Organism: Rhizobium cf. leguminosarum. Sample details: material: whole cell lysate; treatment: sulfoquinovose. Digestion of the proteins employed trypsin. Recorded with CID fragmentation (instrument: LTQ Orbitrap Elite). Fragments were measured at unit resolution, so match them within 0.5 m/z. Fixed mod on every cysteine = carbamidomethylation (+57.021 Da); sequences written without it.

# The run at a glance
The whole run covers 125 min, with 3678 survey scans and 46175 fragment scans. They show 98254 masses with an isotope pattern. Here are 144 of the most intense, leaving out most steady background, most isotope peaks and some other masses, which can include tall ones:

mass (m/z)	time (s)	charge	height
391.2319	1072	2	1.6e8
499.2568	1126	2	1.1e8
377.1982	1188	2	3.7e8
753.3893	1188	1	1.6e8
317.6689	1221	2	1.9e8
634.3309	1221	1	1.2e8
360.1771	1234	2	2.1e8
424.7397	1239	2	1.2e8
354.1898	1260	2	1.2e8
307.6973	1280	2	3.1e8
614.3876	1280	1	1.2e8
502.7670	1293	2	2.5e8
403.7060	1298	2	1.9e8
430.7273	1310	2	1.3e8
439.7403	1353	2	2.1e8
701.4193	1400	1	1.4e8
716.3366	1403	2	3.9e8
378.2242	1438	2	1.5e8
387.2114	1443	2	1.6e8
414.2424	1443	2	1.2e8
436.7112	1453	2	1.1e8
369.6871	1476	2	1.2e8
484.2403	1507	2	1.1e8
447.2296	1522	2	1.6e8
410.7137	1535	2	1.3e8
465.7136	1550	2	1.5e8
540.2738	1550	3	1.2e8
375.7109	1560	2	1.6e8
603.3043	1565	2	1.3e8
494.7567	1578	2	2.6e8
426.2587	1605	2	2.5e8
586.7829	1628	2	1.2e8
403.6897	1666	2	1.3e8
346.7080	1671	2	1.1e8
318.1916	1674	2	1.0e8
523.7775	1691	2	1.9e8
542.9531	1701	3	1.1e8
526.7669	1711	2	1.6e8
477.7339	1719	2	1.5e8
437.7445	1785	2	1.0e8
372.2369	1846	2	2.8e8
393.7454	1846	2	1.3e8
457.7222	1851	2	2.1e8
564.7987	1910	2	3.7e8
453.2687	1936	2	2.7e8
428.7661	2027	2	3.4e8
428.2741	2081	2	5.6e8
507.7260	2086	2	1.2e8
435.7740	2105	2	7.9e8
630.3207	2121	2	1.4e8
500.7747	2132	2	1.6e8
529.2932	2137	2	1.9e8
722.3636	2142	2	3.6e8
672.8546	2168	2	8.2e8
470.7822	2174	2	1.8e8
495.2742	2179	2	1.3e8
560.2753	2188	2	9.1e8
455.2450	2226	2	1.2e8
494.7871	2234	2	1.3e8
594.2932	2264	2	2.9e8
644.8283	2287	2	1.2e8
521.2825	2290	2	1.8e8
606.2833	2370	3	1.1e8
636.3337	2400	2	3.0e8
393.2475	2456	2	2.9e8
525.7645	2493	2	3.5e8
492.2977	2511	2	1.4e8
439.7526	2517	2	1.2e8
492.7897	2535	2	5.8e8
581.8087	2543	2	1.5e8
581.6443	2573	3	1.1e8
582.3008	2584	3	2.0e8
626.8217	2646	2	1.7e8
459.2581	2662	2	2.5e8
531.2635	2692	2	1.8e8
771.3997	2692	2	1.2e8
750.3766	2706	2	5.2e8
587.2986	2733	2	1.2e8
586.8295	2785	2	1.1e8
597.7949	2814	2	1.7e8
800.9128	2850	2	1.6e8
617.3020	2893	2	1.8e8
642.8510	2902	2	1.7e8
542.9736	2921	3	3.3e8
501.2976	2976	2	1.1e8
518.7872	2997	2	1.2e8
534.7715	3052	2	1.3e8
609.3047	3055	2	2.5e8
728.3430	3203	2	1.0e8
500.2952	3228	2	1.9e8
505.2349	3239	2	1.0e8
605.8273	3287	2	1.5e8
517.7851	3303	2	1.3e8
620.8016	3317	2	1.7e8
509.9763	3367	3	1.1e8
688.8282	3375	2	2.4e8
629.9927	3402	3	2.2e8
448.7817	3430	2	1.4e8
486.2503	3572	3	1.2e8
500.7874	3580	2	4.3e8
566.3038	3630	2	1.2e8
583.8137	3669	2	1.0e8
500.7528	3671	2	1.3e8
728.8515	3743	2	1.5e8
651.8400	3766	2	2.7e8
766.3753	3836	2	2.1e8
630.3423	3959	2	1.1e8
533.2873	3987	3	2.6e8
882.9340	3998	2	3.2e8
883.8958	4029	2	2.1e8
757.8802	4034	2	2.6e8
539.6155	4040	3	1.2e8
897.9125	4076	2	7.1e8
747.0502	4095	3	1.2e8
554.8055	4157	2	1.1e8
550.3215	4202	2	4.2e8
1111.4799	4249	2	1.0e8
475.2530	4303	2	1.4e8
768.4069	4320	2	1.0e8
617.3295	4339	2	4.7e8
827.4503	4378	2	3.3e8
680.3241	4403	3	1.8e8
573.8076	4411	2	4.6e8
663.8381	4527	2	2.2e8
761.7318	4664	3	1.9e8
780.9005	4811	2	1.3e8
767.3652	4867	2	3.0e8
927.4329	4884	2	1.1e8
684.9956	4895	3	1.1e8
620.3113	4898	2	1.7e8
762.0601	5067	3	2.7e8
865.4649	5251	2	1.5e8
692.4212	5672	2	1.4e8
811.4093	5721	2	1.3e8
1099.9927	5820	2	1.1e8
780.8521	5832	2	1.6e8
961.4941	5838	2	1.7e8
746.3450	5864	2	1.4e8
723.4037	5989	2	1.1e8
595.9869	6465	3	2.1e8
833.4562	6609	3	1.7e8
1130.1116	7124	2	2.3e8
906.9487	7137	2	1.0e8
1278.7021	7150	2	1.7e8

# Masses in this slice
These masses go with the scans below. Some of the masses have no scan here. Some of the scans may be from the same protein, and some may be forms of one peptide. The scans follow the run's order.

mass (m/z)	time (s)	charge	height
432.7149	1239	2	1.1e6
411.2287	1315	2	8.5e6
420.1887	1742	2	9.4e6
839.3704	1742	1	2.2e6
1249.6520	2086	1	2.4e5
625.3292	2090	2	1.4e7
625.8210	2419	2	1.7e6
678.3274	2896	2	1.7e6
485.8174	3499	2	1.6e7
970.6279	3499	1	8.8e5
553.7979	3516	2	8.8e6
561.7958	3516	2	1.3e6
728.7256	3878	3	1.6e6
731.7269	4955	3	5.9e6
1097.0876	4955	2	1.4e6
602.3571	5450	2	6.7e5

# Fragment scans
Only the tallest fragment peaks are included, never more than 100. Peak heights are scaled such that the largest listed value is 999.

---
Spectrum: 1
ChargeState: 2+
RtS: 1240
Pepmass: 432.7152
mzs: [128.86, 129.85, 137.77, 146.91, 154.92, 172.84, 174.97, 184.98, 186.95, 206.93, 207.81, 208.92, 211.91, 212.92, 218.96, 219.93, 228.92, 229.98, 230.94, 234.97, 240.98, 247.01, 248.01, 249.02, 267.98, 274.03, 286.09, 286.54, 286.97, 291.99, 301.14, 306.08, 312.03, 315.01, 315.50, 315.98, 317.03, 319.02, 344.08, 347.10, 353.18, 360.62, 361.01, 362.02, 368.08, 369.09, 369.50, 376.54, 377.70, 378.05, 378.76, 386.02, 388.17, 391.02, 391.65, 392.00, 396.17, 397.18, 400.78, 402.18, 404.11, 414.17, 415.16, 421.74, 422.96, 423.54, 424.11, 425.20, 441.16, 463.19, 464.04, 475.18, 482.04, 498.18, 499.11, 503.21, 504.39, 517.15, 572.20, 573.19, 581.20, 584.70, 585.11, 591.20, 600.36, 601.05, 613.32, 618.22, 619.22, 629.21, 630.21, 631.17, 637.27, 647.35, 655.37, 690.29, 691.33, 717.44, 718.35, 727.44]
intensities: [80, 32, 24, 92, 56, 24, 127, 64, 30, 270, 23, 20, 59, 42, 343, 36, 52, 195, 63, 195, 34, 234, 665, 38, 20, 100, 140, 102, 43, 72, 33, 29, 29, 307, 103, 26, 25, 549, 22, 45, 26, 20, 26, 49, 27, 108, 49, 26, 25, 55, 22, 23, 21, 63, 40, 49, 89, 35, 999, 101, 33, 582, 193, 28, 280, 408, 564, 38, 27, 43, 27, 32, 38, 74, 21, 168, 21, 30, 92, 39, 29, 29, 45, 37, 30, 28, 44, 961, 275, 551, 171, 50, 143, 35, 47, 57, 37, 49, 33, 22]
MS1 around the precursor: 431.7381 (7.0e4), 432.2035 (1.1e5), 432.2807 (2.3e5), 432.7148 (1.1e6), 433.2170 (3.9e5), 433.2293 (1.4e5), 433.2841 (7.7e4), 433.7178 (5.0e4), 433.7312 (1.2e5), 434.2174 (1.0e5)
Top candidate: M(ox)VDTQVR
Certainty: 99%
Source protein: Protein-L-isoaspartate O-methyltransferase (GR257_00600, A0A7K3V857, Rhizobium leguminosarum)
Explained peaks: 174.97: y1, 274.03: y2, 402.18: y3, 503.21: y4, 618.22: y5, 247.01: b2, 362.02: b3, 463.19: b4, 591.20: b5, 690.29: b6, 344.08: b3-H2O, 218.96: a2, 424.11: p-H2O²⁺, 504.39: y4+i, 619.22: y5+i

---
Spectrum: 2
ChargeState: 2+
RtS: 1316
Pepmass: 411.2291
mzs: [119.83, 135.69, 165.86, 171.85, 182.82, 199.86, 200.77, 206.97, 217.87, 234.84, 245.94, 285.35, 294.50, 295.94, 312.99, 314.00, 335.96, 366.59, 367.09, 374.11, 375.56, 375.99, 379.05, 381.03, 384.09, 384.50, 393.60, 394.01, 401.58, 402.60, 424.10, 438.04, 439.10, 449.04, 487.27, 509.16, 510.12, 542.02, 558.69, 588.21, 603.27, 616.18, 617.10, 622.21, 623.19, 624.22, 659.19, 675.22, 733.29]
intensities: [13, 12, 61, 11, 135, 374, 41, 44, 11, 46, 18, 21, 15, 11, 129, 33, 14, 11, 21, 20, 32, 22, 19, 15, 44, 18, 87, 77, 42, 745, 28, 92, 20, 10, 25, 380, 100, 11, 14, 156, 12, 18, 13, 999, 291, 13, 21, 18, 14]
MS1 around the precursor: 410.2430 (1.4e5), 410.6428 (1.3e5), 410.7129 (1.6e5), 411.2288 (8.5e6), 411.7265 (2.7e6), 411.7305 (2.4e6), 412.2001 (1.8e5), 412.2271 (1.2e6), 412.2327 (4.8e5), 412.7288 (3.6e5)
Top candidate: AQLAGYAK
Certainty: 99%
Source protein: Protein-L-isoaspartate O-methyltransferase (GR257_00600, A0A7K3V857, Rhizobium leguminosarum)
Explained peaks: 438.04: y4, 509.16: y5, 622.21: y6, 375.56: y7²⁺, 199.86: b2, 312.99: b3, 384.09: b4, 182.82: b2-NH3, 367.09: b4-NH3, 424.10: b5-NH3, 439.10: y4+i, 510.12: y5+i, 623.19: y6+i

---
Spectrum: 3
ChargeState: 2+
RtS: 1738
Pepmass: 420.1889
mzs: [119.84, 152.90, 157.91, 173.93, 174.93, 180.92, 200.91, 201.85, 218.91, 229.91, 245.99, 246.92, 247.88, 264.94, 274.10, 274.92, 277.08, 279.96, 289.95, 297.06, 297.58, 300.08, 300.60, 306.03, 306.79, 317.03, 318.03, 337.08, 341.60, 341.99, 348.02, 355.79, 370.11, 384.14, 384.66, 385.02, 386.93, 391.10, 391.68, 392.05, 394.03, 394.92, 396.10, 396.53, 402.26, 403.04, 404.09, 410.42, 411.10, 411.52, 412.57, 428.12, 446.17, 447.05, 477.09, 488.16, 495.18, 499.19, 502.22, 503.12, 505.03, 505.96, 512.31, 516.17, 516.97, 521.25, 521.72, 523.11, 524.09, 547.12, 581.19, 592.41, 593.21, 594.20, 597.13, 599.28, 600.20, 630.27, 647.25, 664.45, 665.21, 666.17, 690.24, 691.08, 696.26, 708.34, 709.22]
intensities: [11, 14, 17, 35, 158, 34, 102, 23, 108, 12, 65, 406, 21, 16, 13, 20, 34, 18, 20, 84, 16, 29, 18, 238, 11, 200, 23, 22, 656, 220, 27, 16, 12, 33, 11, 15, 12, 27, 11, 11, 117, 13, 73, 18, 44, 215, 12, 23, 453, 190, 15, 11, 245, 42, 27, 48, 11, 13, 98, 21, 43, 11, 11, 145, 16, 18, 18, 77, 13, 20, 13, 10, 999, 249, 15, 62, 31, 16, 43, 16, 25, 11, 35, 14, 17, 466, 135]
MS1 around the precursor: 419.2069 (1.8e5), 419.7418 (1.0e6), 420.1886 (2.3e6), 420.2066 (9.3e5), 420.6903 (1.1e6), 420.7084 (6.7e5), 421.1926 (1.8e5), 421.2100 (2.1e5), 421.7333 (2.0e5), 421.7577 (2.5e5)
Top candidate: MDFEAAR
Certainty: 99%
Source protein: Protein-L-isoaspartate O-methyltransferase (GR257_00600, A0A7K3V857, Rhizobium leguminosarum)
Explained peaks: 174.93: y1, 245.99: y2, 317.03: y3, 446.17: y4, 593.21: y5, 297.06: y5²⁺, 708.34: y6, 246.92: b2, 394.03: b3, 523.11: b4, 665.21: b6, 300.08: y3-NH3, 690.24: y6-H2O, 505.03: b4-H2O, 647.25: b6-H2O, 218.91: a2, 411.10: p-H2O²⁺, 394.92: b3+i, 447.05: y4+i, 505.96: b4-H2O+i, 524.09: b4+i, 666.17: b6+i, 691.08: y6-H2O+i, 709.22: y6+i

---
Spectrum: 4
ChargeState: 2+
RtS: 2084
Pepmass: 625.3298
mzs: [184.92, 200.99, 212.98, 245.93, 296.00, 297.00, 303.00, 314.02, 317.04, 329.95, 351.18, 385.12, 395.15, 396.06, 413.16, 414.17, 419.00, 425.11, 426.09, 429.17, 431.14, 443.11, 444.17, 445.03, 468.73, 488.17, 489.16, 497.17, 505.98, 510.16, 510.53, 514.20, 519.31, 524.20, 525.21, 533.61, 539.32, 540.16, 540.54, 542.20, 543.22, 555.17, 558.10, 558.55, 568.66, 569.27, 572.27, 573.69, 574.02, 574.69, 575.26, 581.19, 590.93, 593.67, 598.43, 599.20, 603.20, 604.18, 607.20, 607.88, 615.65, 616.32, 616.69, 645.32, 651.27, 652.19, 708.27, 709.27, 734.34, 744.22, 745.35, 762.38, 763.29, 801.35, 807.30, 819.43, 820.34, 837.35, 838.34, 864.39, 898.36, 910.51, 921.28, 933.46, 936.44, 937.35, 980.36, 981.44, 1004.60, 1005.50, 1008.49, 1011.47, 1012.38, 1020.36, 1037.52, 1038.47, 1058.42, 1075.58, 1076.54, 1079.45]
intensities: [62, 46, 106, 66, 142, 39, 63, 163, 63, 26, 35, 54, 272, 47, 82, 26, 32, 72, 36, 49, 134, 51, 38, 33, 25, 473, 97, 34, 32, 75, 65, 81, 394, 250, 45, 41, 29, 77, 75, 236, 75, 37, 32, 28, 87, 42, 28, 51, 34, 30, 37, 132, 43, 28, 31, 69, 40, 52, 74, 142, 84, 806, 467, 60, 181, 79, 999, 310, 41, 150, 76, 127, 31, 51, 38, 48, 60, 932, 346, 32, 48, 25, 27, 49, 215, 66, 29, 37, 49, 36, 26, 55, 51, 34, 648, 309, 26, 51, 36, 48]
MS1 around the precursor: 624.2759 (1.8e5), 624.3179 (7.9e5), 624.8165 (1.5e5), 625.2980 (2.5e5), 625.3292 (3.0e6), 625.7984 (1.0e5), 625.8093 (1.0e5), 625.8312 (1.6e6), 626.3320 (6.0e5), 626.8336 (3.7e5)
Top candidate: LVTVEGYGNAAR
Certainty: 99%
Source protein: a variant or close relative of Protein-L-isoaspartate O-methyltransferase (GR257_00600, A0A7K3V857, Rhizobium leguminosarum)
Explained peaks: 317.04: y3, 431.14: y4, 488.17: y5, 651.27: y6, 708.27: y7, 837.35: y8, 936.44: y9, 1037.52: y10, 519.31: y10²⁺, 568.66: y11²⁺, 212.98: b2, 314.02: b3, 413.16: b4, 542.20: b5, 599.20: b6, 762.38: b7, 933.46: b9, 1075.58: b11, 820.34: y8-NH3, 1020.36: y10-NH3, 296.00: b3-H2O, 395.15: b4-H2O, 524.20: b5-H2O, 581.19: b6-H2O, 801.35: b8-H2O, 1058.42: b11-NH3, 514.20: a5, 616.32: p-H2O²⁺, 396.06: b4-H2O+i, 489.16: y5+i, 525.21: b5-H2O+i, 543.22: b5+i, 652.19: y6+i, 709.27: y7+i, 763.29: b7+i, 838.34: y8+i, 937.35: y9+i, 1038.47: y10+i, 1076.54: b11+i

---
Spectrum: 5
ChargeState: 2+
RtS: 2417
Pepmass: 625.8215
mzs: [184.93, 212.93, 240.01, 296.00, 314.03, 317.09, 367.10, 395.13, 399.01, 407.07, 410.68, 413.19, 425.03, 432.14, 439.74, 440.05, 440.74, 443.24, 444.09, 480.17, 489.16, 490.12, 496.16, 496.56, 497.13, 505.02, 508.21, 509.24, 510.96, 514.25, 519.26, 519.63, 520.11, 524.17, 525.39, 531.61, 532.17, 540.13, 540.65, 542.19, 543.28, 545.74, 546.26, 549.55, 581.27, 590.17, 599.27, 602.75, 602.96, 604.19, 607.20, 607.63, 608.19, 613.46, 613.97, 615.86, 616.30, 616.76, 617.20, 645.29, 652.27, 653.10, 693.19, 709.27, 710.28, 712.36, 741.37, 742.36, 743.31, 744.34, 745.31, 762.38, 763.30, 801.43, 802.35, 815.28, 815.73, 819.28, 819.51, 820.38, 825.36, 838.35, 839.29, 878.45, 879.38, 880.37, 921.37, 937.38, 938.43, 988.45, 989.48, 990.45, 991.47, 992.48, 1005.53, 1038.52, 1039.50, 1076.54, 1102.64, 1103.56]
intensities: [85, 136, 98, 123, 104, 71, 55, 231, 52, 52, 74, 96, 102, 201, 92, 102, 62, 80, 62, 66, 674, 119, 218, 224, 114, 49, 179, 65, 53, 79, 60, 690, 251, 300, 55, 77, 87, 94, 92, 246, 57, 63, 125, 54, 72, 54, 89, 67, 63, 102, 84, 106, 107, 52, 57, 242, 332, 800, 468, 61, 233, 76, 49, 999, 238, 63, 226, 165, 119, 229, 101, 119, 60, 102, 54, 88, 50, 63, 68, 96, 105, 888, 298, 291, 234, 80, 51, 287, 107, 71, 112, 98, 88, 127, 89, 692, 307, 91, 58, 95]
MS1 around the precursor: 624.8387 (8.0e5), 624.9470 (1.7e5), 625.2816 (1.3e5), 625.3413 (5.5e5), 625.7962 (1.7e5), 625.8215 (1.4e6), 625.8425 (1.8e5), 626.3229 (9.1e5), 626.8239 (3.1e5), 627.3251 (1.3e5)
Against scan 4, the neutral mass is about 0.98 Da heavier. The peaks in common include scan 4's b3, b4, b5, b6, b7, y3 and y10²⁺.
Top candidate: LVTVEGYGN(deam)AAR
Certainty: 95%
Source protein: a variant or close relative of Protein-L-isoaspartate O-methyltransferase (GR257_00600, A0A7K3V857, Rhizobium leguminosarum)
Explained peaks: 317.09: y3, 432.14: y4, 489.16: y5, 652.27: y6, 709.27: y7, 838.35: y8, 937.38: y9, 1038.52: y10, 519.63: y10²⁺, 314.03: b3, 413.19: b4, 542.19: b5, 599.27: b6, 762.38: b7, 819.51: b8, 1005.53: b10, 1076.54: b11, 395.13: b4-H2O, 524.17: b5-H2O, 581.27: b6-H2O, 744.34: b7-H2O, 801.43: b8-H2O, 988.45: b10-NH3, 514.25: a5, 616.76: p-H2O²⁺, 490.12: y5+i, 543.28: b5+i, 653.10: y6+i, 710.28: y7+i, 745.31: b7-H2O+i, 763.30: b7+i, 802.35: b8-H2O+i, 839.29: y8+i, 938.43: y9+i, 1039.50: y10+i

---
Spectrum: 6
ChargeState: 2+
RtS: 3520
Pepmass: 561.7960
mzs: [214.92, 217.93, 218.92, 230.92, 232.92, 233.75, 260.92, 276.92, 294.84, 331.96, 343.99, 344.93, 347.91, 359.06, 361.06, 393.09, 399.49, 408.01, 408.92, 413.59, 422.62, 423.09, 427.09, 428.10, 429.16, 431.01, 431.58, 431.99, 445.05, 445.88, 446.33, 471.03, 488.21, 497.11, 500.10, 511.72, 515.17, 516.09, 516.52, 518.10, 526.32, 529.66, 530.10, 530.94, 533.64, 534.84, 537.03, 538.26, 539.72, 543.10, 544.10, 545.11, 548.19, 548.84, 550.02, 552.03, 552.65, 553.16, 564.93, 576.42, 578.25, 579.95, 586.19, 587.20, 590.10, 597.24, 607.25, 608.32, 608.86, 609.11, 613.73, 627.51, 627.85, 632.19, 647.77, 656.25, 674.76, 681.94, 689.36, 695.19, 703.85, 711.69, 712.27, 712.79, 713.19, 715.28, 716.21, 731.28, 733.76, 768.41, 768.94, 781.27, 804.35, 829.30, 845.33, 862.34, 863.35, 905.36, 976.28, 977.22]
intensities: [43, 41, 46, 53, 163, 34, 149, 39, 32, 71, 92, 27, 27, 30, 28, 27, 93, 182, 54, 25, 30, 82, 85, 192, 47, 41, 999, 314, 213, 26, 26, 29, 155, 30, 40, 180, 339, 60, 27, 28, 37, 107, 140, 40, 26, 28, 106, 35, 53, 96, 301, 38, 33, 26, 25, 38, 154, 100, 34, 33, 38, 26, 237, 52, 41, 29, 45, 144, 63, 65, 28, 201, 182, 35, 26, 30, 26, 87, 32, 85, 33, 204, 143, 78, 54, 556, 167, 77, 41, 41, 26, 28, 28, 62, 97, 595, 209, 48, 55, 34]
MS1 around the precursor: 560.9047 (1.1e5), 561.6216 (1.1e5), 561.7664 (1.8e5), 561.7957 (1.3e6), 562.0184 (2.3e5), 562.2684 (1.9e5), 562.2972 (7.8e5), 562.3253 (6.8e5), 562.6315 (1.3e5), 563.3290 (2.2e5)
Top candidate: FLM(ox)EASPLAK
Certainty: 99%
Source protein: Protein-L-isoaspartate O-methyltransferase (GR257_00600, A0A7K3V857, Rhizobium leguminosarum)
Explained peaks: 217.93: y2, 428.10: y4, 515.17: y5, 586.19: y6, 715.28: y7, 862.34: y8, 431.58: y8²⁺, 488.21: y9²⁺, 260.92: b2, 408.01: b3, 537.03: b4, 695.19: b6, 905.36: b8, 976.28: b9, 590.10: b5-H2O, 232.92: a2, 552.65: p-H2O²⁺, 408.92: b3+i, 429.16: y4+i, 516.09: y5+i, 587.20: y6+i, 716.21: y7+i, 863.35: y8+i, 977.22: b9+i

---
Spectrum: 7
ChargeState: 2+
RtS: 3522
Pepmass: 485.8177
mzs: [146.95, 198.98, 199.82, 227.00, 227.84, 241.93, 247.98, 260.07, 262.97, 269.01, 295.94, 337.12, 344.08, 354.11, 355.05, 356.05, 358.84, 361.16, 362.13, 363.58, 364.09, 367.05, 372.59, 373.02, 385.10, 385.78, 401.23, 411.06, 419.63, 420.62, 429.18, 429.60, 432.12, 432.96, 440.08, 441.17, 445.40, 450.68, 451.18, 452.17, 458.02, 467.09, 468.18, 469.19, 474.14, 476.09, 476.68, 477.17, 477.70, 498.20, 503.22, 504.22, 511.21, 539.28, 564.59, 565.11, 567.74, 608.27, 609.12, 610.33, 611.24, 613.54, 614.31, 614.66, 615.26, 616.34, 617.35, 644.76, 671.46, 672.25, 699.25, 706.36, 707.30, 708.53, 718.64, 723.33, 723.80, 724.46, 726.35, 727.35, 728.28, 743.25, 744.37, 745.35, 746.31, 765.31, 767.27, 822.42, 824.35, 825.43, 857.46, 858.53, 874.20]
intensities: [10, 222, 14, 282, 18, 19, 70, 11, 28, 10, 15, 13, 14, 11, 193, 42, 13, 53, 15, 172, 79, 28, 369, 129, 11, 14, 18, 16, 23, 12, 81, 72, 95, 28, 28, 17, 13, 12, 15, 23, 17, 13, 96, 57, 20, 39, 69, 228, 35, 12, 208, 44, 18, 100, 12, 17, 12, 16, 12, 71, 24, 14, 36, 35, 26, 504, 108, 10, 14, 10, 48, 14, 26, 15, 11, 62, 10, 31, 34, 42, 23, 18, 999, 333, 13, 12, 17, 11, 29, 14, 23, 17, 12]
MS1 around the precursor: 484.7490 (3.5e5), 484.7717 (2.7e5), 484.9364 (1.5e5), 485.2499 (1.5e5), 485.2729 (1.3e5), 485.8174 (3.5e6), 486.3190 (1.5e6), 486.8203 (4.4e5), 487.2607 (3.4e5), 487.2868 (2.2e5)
Top candidate: LLQLAAITK
Certainty: 99%
Source protein: Protein-L-isoaspartate O-methyltransferase (GR257_00600, A0A7K3V857, Rhizobium leguminosarum)
Explained peaks: 247.98: y2, 361.16: y3, 432.12: y4, 503.22: y5, 616.34: y6, 744.37: y7, 372.59: y7²⁺, 857.46: y8, 429.18: y8²⁺, 227.00: b2, 355.05: b3, 468.18: b4, 539.28: b5, 610.33: b6, 723.33: b7, 824.35: b8, 726.35: y7-H2O, 727.35: y7-NH3, 363.58: y7-H2O²⁺, 198.98: a2, 476.68: p-H2O²⁺, 356.05: b3+i, 362.13: y3+i, 432.96: y4+i, 504.22: y5+i, 611.24: b6+i, 617.35: y6+i, 728.28: y7-NH3+i, 745.35: y7+i, 825.43: b8+i

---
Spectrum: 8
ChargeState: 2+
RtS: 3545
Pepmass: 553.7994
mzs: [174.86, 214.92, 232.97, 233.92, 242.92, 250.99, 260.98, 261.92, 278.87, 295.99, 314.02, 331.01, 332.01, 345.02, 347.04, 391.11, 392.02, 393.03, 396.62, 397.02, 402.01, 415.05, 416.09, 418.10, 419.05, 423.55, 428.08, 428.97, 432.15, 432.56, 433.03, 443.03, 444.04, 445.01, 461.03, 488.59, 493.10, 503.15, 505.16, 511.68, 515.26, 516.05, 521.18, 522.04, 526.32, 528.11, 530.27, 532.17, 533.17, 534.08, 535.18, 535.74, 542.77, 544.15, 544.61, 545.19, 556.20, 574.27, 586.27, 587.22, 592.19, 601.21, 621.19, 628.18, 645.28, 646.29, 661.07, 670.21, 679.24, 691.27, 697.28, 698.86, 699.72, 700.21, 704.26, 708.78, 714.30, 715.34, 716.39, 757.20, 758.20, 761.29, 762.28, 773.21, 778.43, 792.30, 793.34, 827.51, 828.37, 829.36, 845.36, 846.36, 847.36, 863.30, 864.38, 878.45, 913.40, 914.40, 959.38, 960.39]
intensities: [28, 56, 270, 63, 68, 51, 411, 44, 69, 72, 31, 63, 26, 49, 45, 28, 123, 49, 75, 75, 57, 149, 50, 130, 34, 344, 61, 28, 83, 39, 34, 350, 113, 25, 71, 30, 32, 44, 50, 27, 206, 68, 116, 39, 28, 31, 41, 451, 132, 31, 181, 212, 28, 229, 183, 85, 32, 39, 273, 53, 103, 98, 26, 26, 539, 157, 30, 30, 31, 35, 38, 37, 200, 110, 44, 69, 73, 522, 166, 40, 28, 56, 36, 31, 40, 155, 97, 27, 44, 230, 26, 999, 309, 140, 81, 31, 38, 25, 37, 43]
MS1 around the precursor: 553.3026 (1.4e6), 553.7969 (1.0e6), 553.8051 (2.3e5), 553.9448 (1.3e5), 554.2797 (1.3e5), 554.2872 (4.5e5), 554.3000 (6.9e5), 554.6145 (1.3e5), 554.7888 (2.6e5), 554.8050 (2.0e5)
Relative to scan 6, this peptide measures about 15.99 Da lighter. The peaks in common include scan 6's b2, y5, y6 and y7. Shifted by that mass: that scan's b3 to 392.02, b4 to 521.18, b6 to 679.24, b9 to 960.39, y8 to 846.36.
Top candidate: FLMEASPLAK
Certainty: 99%
Source protein: Protein-L-isoaspartate O-methyltransferase (GR257_00600, A0A7K3V857, Rhizobium leguminosarum)
Explained peaks: 515.26: y5, 586.27: y6, 715.34: y7, 846.36: y8, 423.55: y8²⁺, 959.38: y9, 260.98: b2, 392.02: b3, 521.18: b4, 592.19: b5, 679.24: b6, 960.39: b9, 697.28: y7-H2O, 828.37: y8-H2O, 829.36: y8-NH3, 503.15: b4-H2O, 574.27: b5-H2O, 232.97: a2, 544.61: p-H2O²⁺, 522.04: b4+i, 587.22: y6+i, 716.39: y7+i, 847.36: y8+i

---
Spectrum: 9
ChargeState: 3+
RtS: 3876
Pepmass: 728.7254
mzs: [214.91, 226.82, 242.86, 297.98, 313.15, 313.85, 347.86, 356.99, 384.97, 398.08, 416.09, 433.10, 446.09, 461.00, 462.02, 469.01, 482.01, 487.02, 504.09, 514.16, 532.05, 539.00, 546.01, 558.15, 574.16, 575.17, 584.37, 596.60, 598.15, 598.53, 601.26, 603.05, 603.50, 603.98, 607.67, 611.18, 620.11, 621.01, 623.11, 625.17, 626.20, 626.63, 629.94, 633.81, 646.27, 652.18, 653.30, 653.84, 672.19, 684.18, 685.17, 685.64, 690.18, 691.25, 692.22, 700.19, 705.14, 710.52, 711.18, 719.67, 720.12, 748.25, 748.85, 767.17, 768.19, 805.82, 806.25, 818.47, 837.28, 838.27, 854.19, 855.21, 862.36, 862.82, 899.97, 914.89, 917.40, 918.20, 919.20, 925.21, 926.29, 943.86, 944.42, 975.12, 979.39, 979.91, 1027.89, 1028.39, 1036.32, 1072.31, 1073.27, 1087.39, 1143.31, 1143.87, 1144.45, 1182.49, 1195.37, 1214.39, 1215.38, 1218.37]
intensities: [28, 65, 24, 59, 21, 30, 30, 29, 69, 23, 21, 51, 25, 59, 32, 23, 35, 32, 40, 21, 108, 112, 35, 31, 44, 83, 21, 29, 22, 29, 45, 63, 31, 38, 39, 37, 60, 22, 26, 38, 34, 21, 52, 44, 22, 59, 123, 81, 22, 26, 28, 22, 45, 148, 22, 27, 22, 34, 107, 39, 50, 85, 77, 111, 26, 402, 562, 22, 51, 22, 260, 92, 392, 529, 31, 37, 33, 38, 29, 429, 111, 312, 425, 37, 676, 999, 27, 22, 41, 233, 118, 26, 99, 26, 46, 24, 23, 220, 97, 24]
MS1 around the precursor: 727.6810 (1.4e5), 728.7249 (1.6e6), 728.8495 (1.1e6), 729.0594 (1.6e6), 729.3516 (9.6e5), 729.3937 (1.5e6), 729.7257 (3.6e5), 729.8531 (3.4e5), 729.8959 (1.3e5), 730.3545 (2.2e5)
Top candidate: LLAYIDNDVEISAAAPGKPAR
Certainty: 99%
Source protein: Protein-L-isoaspartate O-methyltransferase (GR257_00600, A0A7K3V857, Rhizobium leguminosarum)
Explained peaks: 767.17: y8, 584.37: y12²⁺, 748.25: y15²⁺, 806.25: y16²⁺, 862.82: y17²⁺, 944.42: y18²⁺, 979.91: y19²⁺, 653.30: y19³⁺, 691.25: y14²⁺ or y20³⁺, 768.19: y8+i

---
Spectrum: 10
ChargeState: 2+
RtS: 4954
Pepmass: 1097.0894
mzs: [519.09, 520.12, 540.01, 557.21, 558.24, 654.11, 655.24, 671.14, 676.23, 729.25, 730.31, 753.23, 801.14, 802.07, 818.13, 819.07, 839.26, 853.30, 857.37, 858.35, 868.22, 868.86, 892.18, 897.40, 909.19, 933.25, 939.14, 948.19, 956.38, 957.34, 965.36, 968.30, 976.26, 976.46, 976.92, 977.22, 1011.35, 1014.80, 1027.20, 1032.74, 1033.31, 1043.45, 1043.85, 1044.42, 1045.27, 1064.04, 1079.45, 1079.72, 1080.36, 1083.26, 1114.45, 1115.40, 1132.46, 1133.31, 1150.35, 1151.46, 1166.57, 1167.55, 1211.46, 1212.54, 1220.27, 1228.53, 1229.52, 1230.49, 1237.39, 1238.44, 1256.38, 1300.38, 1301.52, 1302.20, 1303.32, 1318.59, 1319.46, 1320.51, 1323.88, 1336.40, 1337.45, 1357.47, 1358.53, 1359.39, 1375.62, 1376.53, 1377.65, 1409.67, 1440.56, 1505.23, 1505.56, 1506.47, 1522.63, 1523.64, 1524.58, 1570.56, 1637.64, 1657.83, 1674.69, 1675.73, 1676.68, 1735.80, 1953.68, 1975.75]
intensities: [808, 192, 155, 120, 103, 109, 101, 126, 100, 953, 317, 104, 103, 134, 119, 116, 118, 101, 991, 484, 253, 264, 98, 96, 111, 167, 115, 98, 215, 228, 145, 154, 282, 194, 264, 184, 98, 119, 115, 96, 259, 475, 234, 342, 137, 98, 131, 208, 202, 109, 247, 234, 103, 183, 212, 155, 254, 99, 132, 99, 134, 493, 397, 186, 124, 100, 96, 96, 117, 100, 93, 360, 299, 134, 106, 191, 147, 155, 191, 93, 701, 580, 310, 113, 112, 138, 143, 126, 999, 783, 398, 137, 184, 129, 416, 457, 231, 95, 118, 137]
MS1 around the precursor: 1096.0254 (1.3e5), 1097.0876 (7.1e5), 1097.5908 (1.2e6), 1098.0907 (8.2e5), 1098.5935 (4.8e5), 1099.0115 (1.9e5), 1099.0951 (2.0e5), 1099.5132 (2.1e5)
Top candidate: GAISENVFFNASVKPLPGFAK
Certainty: 99%
Source protein: Protein-L-isoaspartate O-methyltransferase (GR257_00600, A0A7K3V857, Rhizobium leguminosarum)
Explained peaks: 519.09: y5, 729.25: y7, 857.37: y8, 956.38: y9, 1043.45: y10, 1114.45: y11, 1228.53: y12, 1375.62: y13, 1522.63: y14, 1735.80: y16, 976.46: y18²⁺, 671.14: b7, 818.13: b8, 965.36: b9, 1079.45: b10, 1150.35: b11, 1237.39: b12, 1336.40: b13, 1674.69: b16, 1975.75: b19, 654.11: b7-NH3, 801.14: b8-NH3, 1132.46: b11-H2O, 1133.31: b11-NH3, 1318.59: b13-H2O, 520.12: y5+i, 730.31: y7+i, 858.35: y8+i, 1151.46: b11+i, 1229.52: y12+i, 1238.44: b12+i, 1337.45: b13+i, 1376.53: y13+i, 1523.64: y14+i, 1675.73: b16+i

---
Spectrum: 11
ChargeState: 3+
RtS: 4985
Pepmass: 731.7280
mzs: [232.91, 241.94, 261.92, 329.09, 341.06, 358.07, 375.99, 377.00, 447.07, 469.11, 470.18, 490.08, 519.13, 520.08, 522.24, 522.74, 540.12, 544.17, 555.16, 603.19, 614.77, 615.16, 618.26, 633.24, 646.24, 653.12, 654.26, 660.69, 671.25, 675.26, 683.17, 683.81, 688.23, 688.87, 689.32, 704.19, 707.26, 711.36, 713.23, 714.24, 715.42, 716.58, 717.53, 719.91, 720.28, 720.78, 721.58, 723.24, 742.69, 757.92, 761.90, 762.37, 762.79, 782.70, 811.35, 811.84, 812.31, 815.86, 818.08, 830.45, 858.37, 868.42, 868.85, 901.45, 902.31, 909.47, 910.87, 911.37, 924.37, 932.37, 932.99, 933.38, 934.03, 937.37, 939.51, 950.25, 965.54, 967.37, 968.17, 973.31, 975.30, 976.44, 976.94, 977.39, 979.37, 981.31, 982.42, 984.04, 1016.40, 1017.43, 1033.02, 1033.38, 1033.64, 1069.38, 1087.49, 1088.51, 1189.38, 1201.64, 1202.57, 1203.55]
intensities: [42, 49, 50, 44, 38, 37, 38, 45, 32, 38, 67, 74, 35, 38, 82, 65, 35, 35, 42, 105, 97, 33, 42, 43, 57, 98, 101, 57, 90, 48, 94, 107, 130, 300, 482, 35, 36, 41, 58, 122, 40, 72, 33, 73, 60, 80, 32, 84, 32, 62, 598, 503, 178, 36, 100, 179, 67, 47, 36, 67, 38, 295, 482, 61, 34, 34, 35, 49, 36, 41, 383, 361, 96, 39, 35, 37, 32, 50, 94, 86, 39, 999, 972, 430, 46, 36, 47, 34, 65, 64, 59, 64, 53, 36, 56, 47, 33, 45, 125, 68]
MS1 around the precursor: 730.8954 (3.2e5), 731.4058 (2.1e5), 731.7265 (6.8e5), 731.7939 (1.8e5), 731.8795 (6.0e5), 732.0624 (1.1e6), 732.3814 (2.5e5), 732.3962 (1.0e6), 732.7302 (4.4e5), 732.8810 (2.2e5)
The same neutral mass as scan 10, at another charge. Recurring here: scan 10's b7, b9 and y18²⁺.
Top candidate: GAISENVFFNASVKPLPGFAK
Certainty: 99%
Source protein: Protein-L-isoaspartate O-methyltransferase (GR257_00600, A0A7K3V857, Rhizobium leguminosarum)
Explained peaks: 522.24: y10²⁺, 614.77: y12²⁺, 688.87: y13²⁺, 761.90: y14²⁺, 811.84: y15²⁺, 868.85: y16²⁺, 932.99: y17²⁺, 976.44: y18²⁺, 689.32: y19³⁺, 329.09: b4, 671.25: b7, 965.54: b9, 654.26: b7-NH3

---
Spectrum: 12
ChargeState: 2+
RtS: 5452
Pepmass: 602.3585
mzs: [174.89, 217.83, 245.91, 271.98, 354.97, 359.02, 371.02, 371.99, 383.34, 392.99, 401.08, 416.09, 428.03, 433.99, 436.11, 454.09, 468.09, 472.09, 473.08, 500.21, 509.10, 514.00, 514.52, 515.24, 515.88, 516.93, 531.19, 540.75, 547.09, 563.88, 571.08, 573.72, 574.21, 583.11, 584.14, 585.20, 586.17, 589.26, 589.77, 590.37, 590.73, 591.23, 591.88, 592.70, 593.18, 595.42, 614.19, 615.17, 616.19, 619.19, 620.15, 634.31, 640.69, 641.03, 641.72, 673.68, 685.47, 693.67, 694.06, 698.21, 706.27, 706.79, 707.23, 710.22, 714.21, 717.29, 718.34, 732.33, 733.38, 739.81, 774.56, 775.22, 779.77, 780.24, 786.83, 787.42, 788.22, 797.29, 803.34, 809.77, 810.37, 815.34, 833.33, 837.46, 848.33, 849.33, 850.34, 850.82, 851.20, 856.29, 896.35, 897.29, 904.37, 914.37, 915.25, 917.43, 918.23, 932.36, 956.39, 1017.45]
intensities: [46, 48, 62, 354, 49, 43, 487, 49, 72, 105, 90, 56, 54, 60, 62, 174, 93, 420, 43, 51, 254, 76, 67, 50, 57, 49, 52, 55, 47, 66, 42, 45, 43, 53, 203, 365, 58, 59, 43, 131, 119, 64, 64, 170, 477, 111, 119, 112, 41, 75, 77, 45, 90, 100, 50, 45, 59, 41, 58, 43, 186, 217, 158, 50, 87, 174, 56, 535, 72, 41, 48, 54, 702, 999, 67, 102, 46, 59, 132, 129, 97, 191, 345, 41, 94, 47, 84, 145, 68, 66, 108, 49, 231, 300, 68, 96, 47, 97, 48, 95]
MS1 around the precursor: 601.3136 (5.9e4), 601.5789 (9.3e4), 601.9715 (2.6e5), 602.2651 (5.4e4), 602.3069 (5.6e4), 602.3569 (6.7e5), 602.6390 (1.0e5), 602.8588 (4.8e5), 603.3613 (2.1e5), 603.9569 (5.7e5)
Top candidate: SVLTAFLTVPR
Certainty: 99%
Source protein: Protein-L-isoaspartate O-methyltransferase (GR257_00600, A0A7K3V857, Rhizobium leguminosarum)
Explained peaks: 174.89: y1, 271.98: y2, 371.02: y3, 585.20: y5, 732.33: y6, 803.34: y7, 904.37: y8, 1017.45: y9, 509.10: y9²⁺, 401.08: b4, 619.19: b6, 833.33: b8, 932.36: b9, 815.34: b8-H2O, 914.37: b9-H2O, 454.09: b5-H2O or y4-H2O, 472.09: y4 or b5, 714.21: b7-H2O or y6-H2O, 593.18: p-H2O²⁺, 371.99: y3+i, 586.17: y5+i, 733.38: y6+i, 915.25: b9-H2O+i

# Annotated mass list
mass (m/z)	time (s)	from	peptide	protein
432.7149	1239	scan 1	M(ox)VDTQVR	Protein-L-isoaspartate O-methyltransferase (A0A7K3V857)
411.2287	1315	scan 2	AQLAGYAK	Protein-L-isoaspartate O-methyltransferase (A0A7K3V857)
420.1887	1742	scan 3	MDFEAAR	Protein-L-isoaspartate O-methyltransferase (A0A7K3V857)
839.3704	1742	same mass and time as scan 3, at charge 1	MDFEAAR	Protein-L-isoaspartate O-methyltransferase (A0A7K3V857)
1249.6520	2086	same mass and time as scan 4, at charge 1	LVTVEGYGNAAR	a variant or close relative of Protein-L-isoaspartate O-methyltransferase (A0A7K3V857)
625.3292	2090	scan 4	LVTVEGYGNAAR	a variant or close relative of Protein-L-isoaspartate O-methyltransferase (A0A7K3V857)
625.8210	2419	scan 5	LVTVEGYGN(deam)AAR	a variant or close relative of Protein-L-isoaspartate O-methyltransferase (A0A7K3V857)
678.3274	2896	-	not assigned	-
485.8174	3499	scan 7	LLQLAAITK	Protein-L-isoaspartate O-methyltransferase (A0A7K3V857)
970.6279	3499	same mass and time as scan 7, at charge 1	LLQLAAITK	Protein-L-isoaspartate O-methyltransferase (A0A7K3V857)
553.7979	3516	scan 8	FLMEASPLAK	Protein-L-isoaspartate O-methyltransferase (A0A7K3V857)
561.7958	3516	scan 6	FLM(ox)EASPLAK	Protein-L-isoaspartate O-methyltransferase (A0A7K3V857)
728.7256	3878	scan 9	LLAYIDNDVEISAAAPGKPAR	Protein-L-isoaspartate O-methyltransferase (A0A7K3V857)
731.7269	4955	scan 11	GAISENVFFNASVKPLPGFAK	Protein-L-isoaspartate O-methyltransferase (A0A7K3V857)
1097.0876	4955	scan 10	GAISENVFFNASVKPLPGFAK	Protein-L-isoaspartate O-methyltransferase (A0A7K3V857)
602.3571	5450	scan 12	SVLTAFLTVPR	Protein-L-isoaspartate O-methyltransferase (A0A7K3V857)

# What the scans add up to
- Scans 1, 2, 3, 4, 5, 6, 7, 8, 9, 10, 11 and 12: 9 peptides of Protein-L-isoaspartate O-methyltransferase (GR257_00600, A0A7K3V857, Rhizobium leguminosarum) or of its close relatives.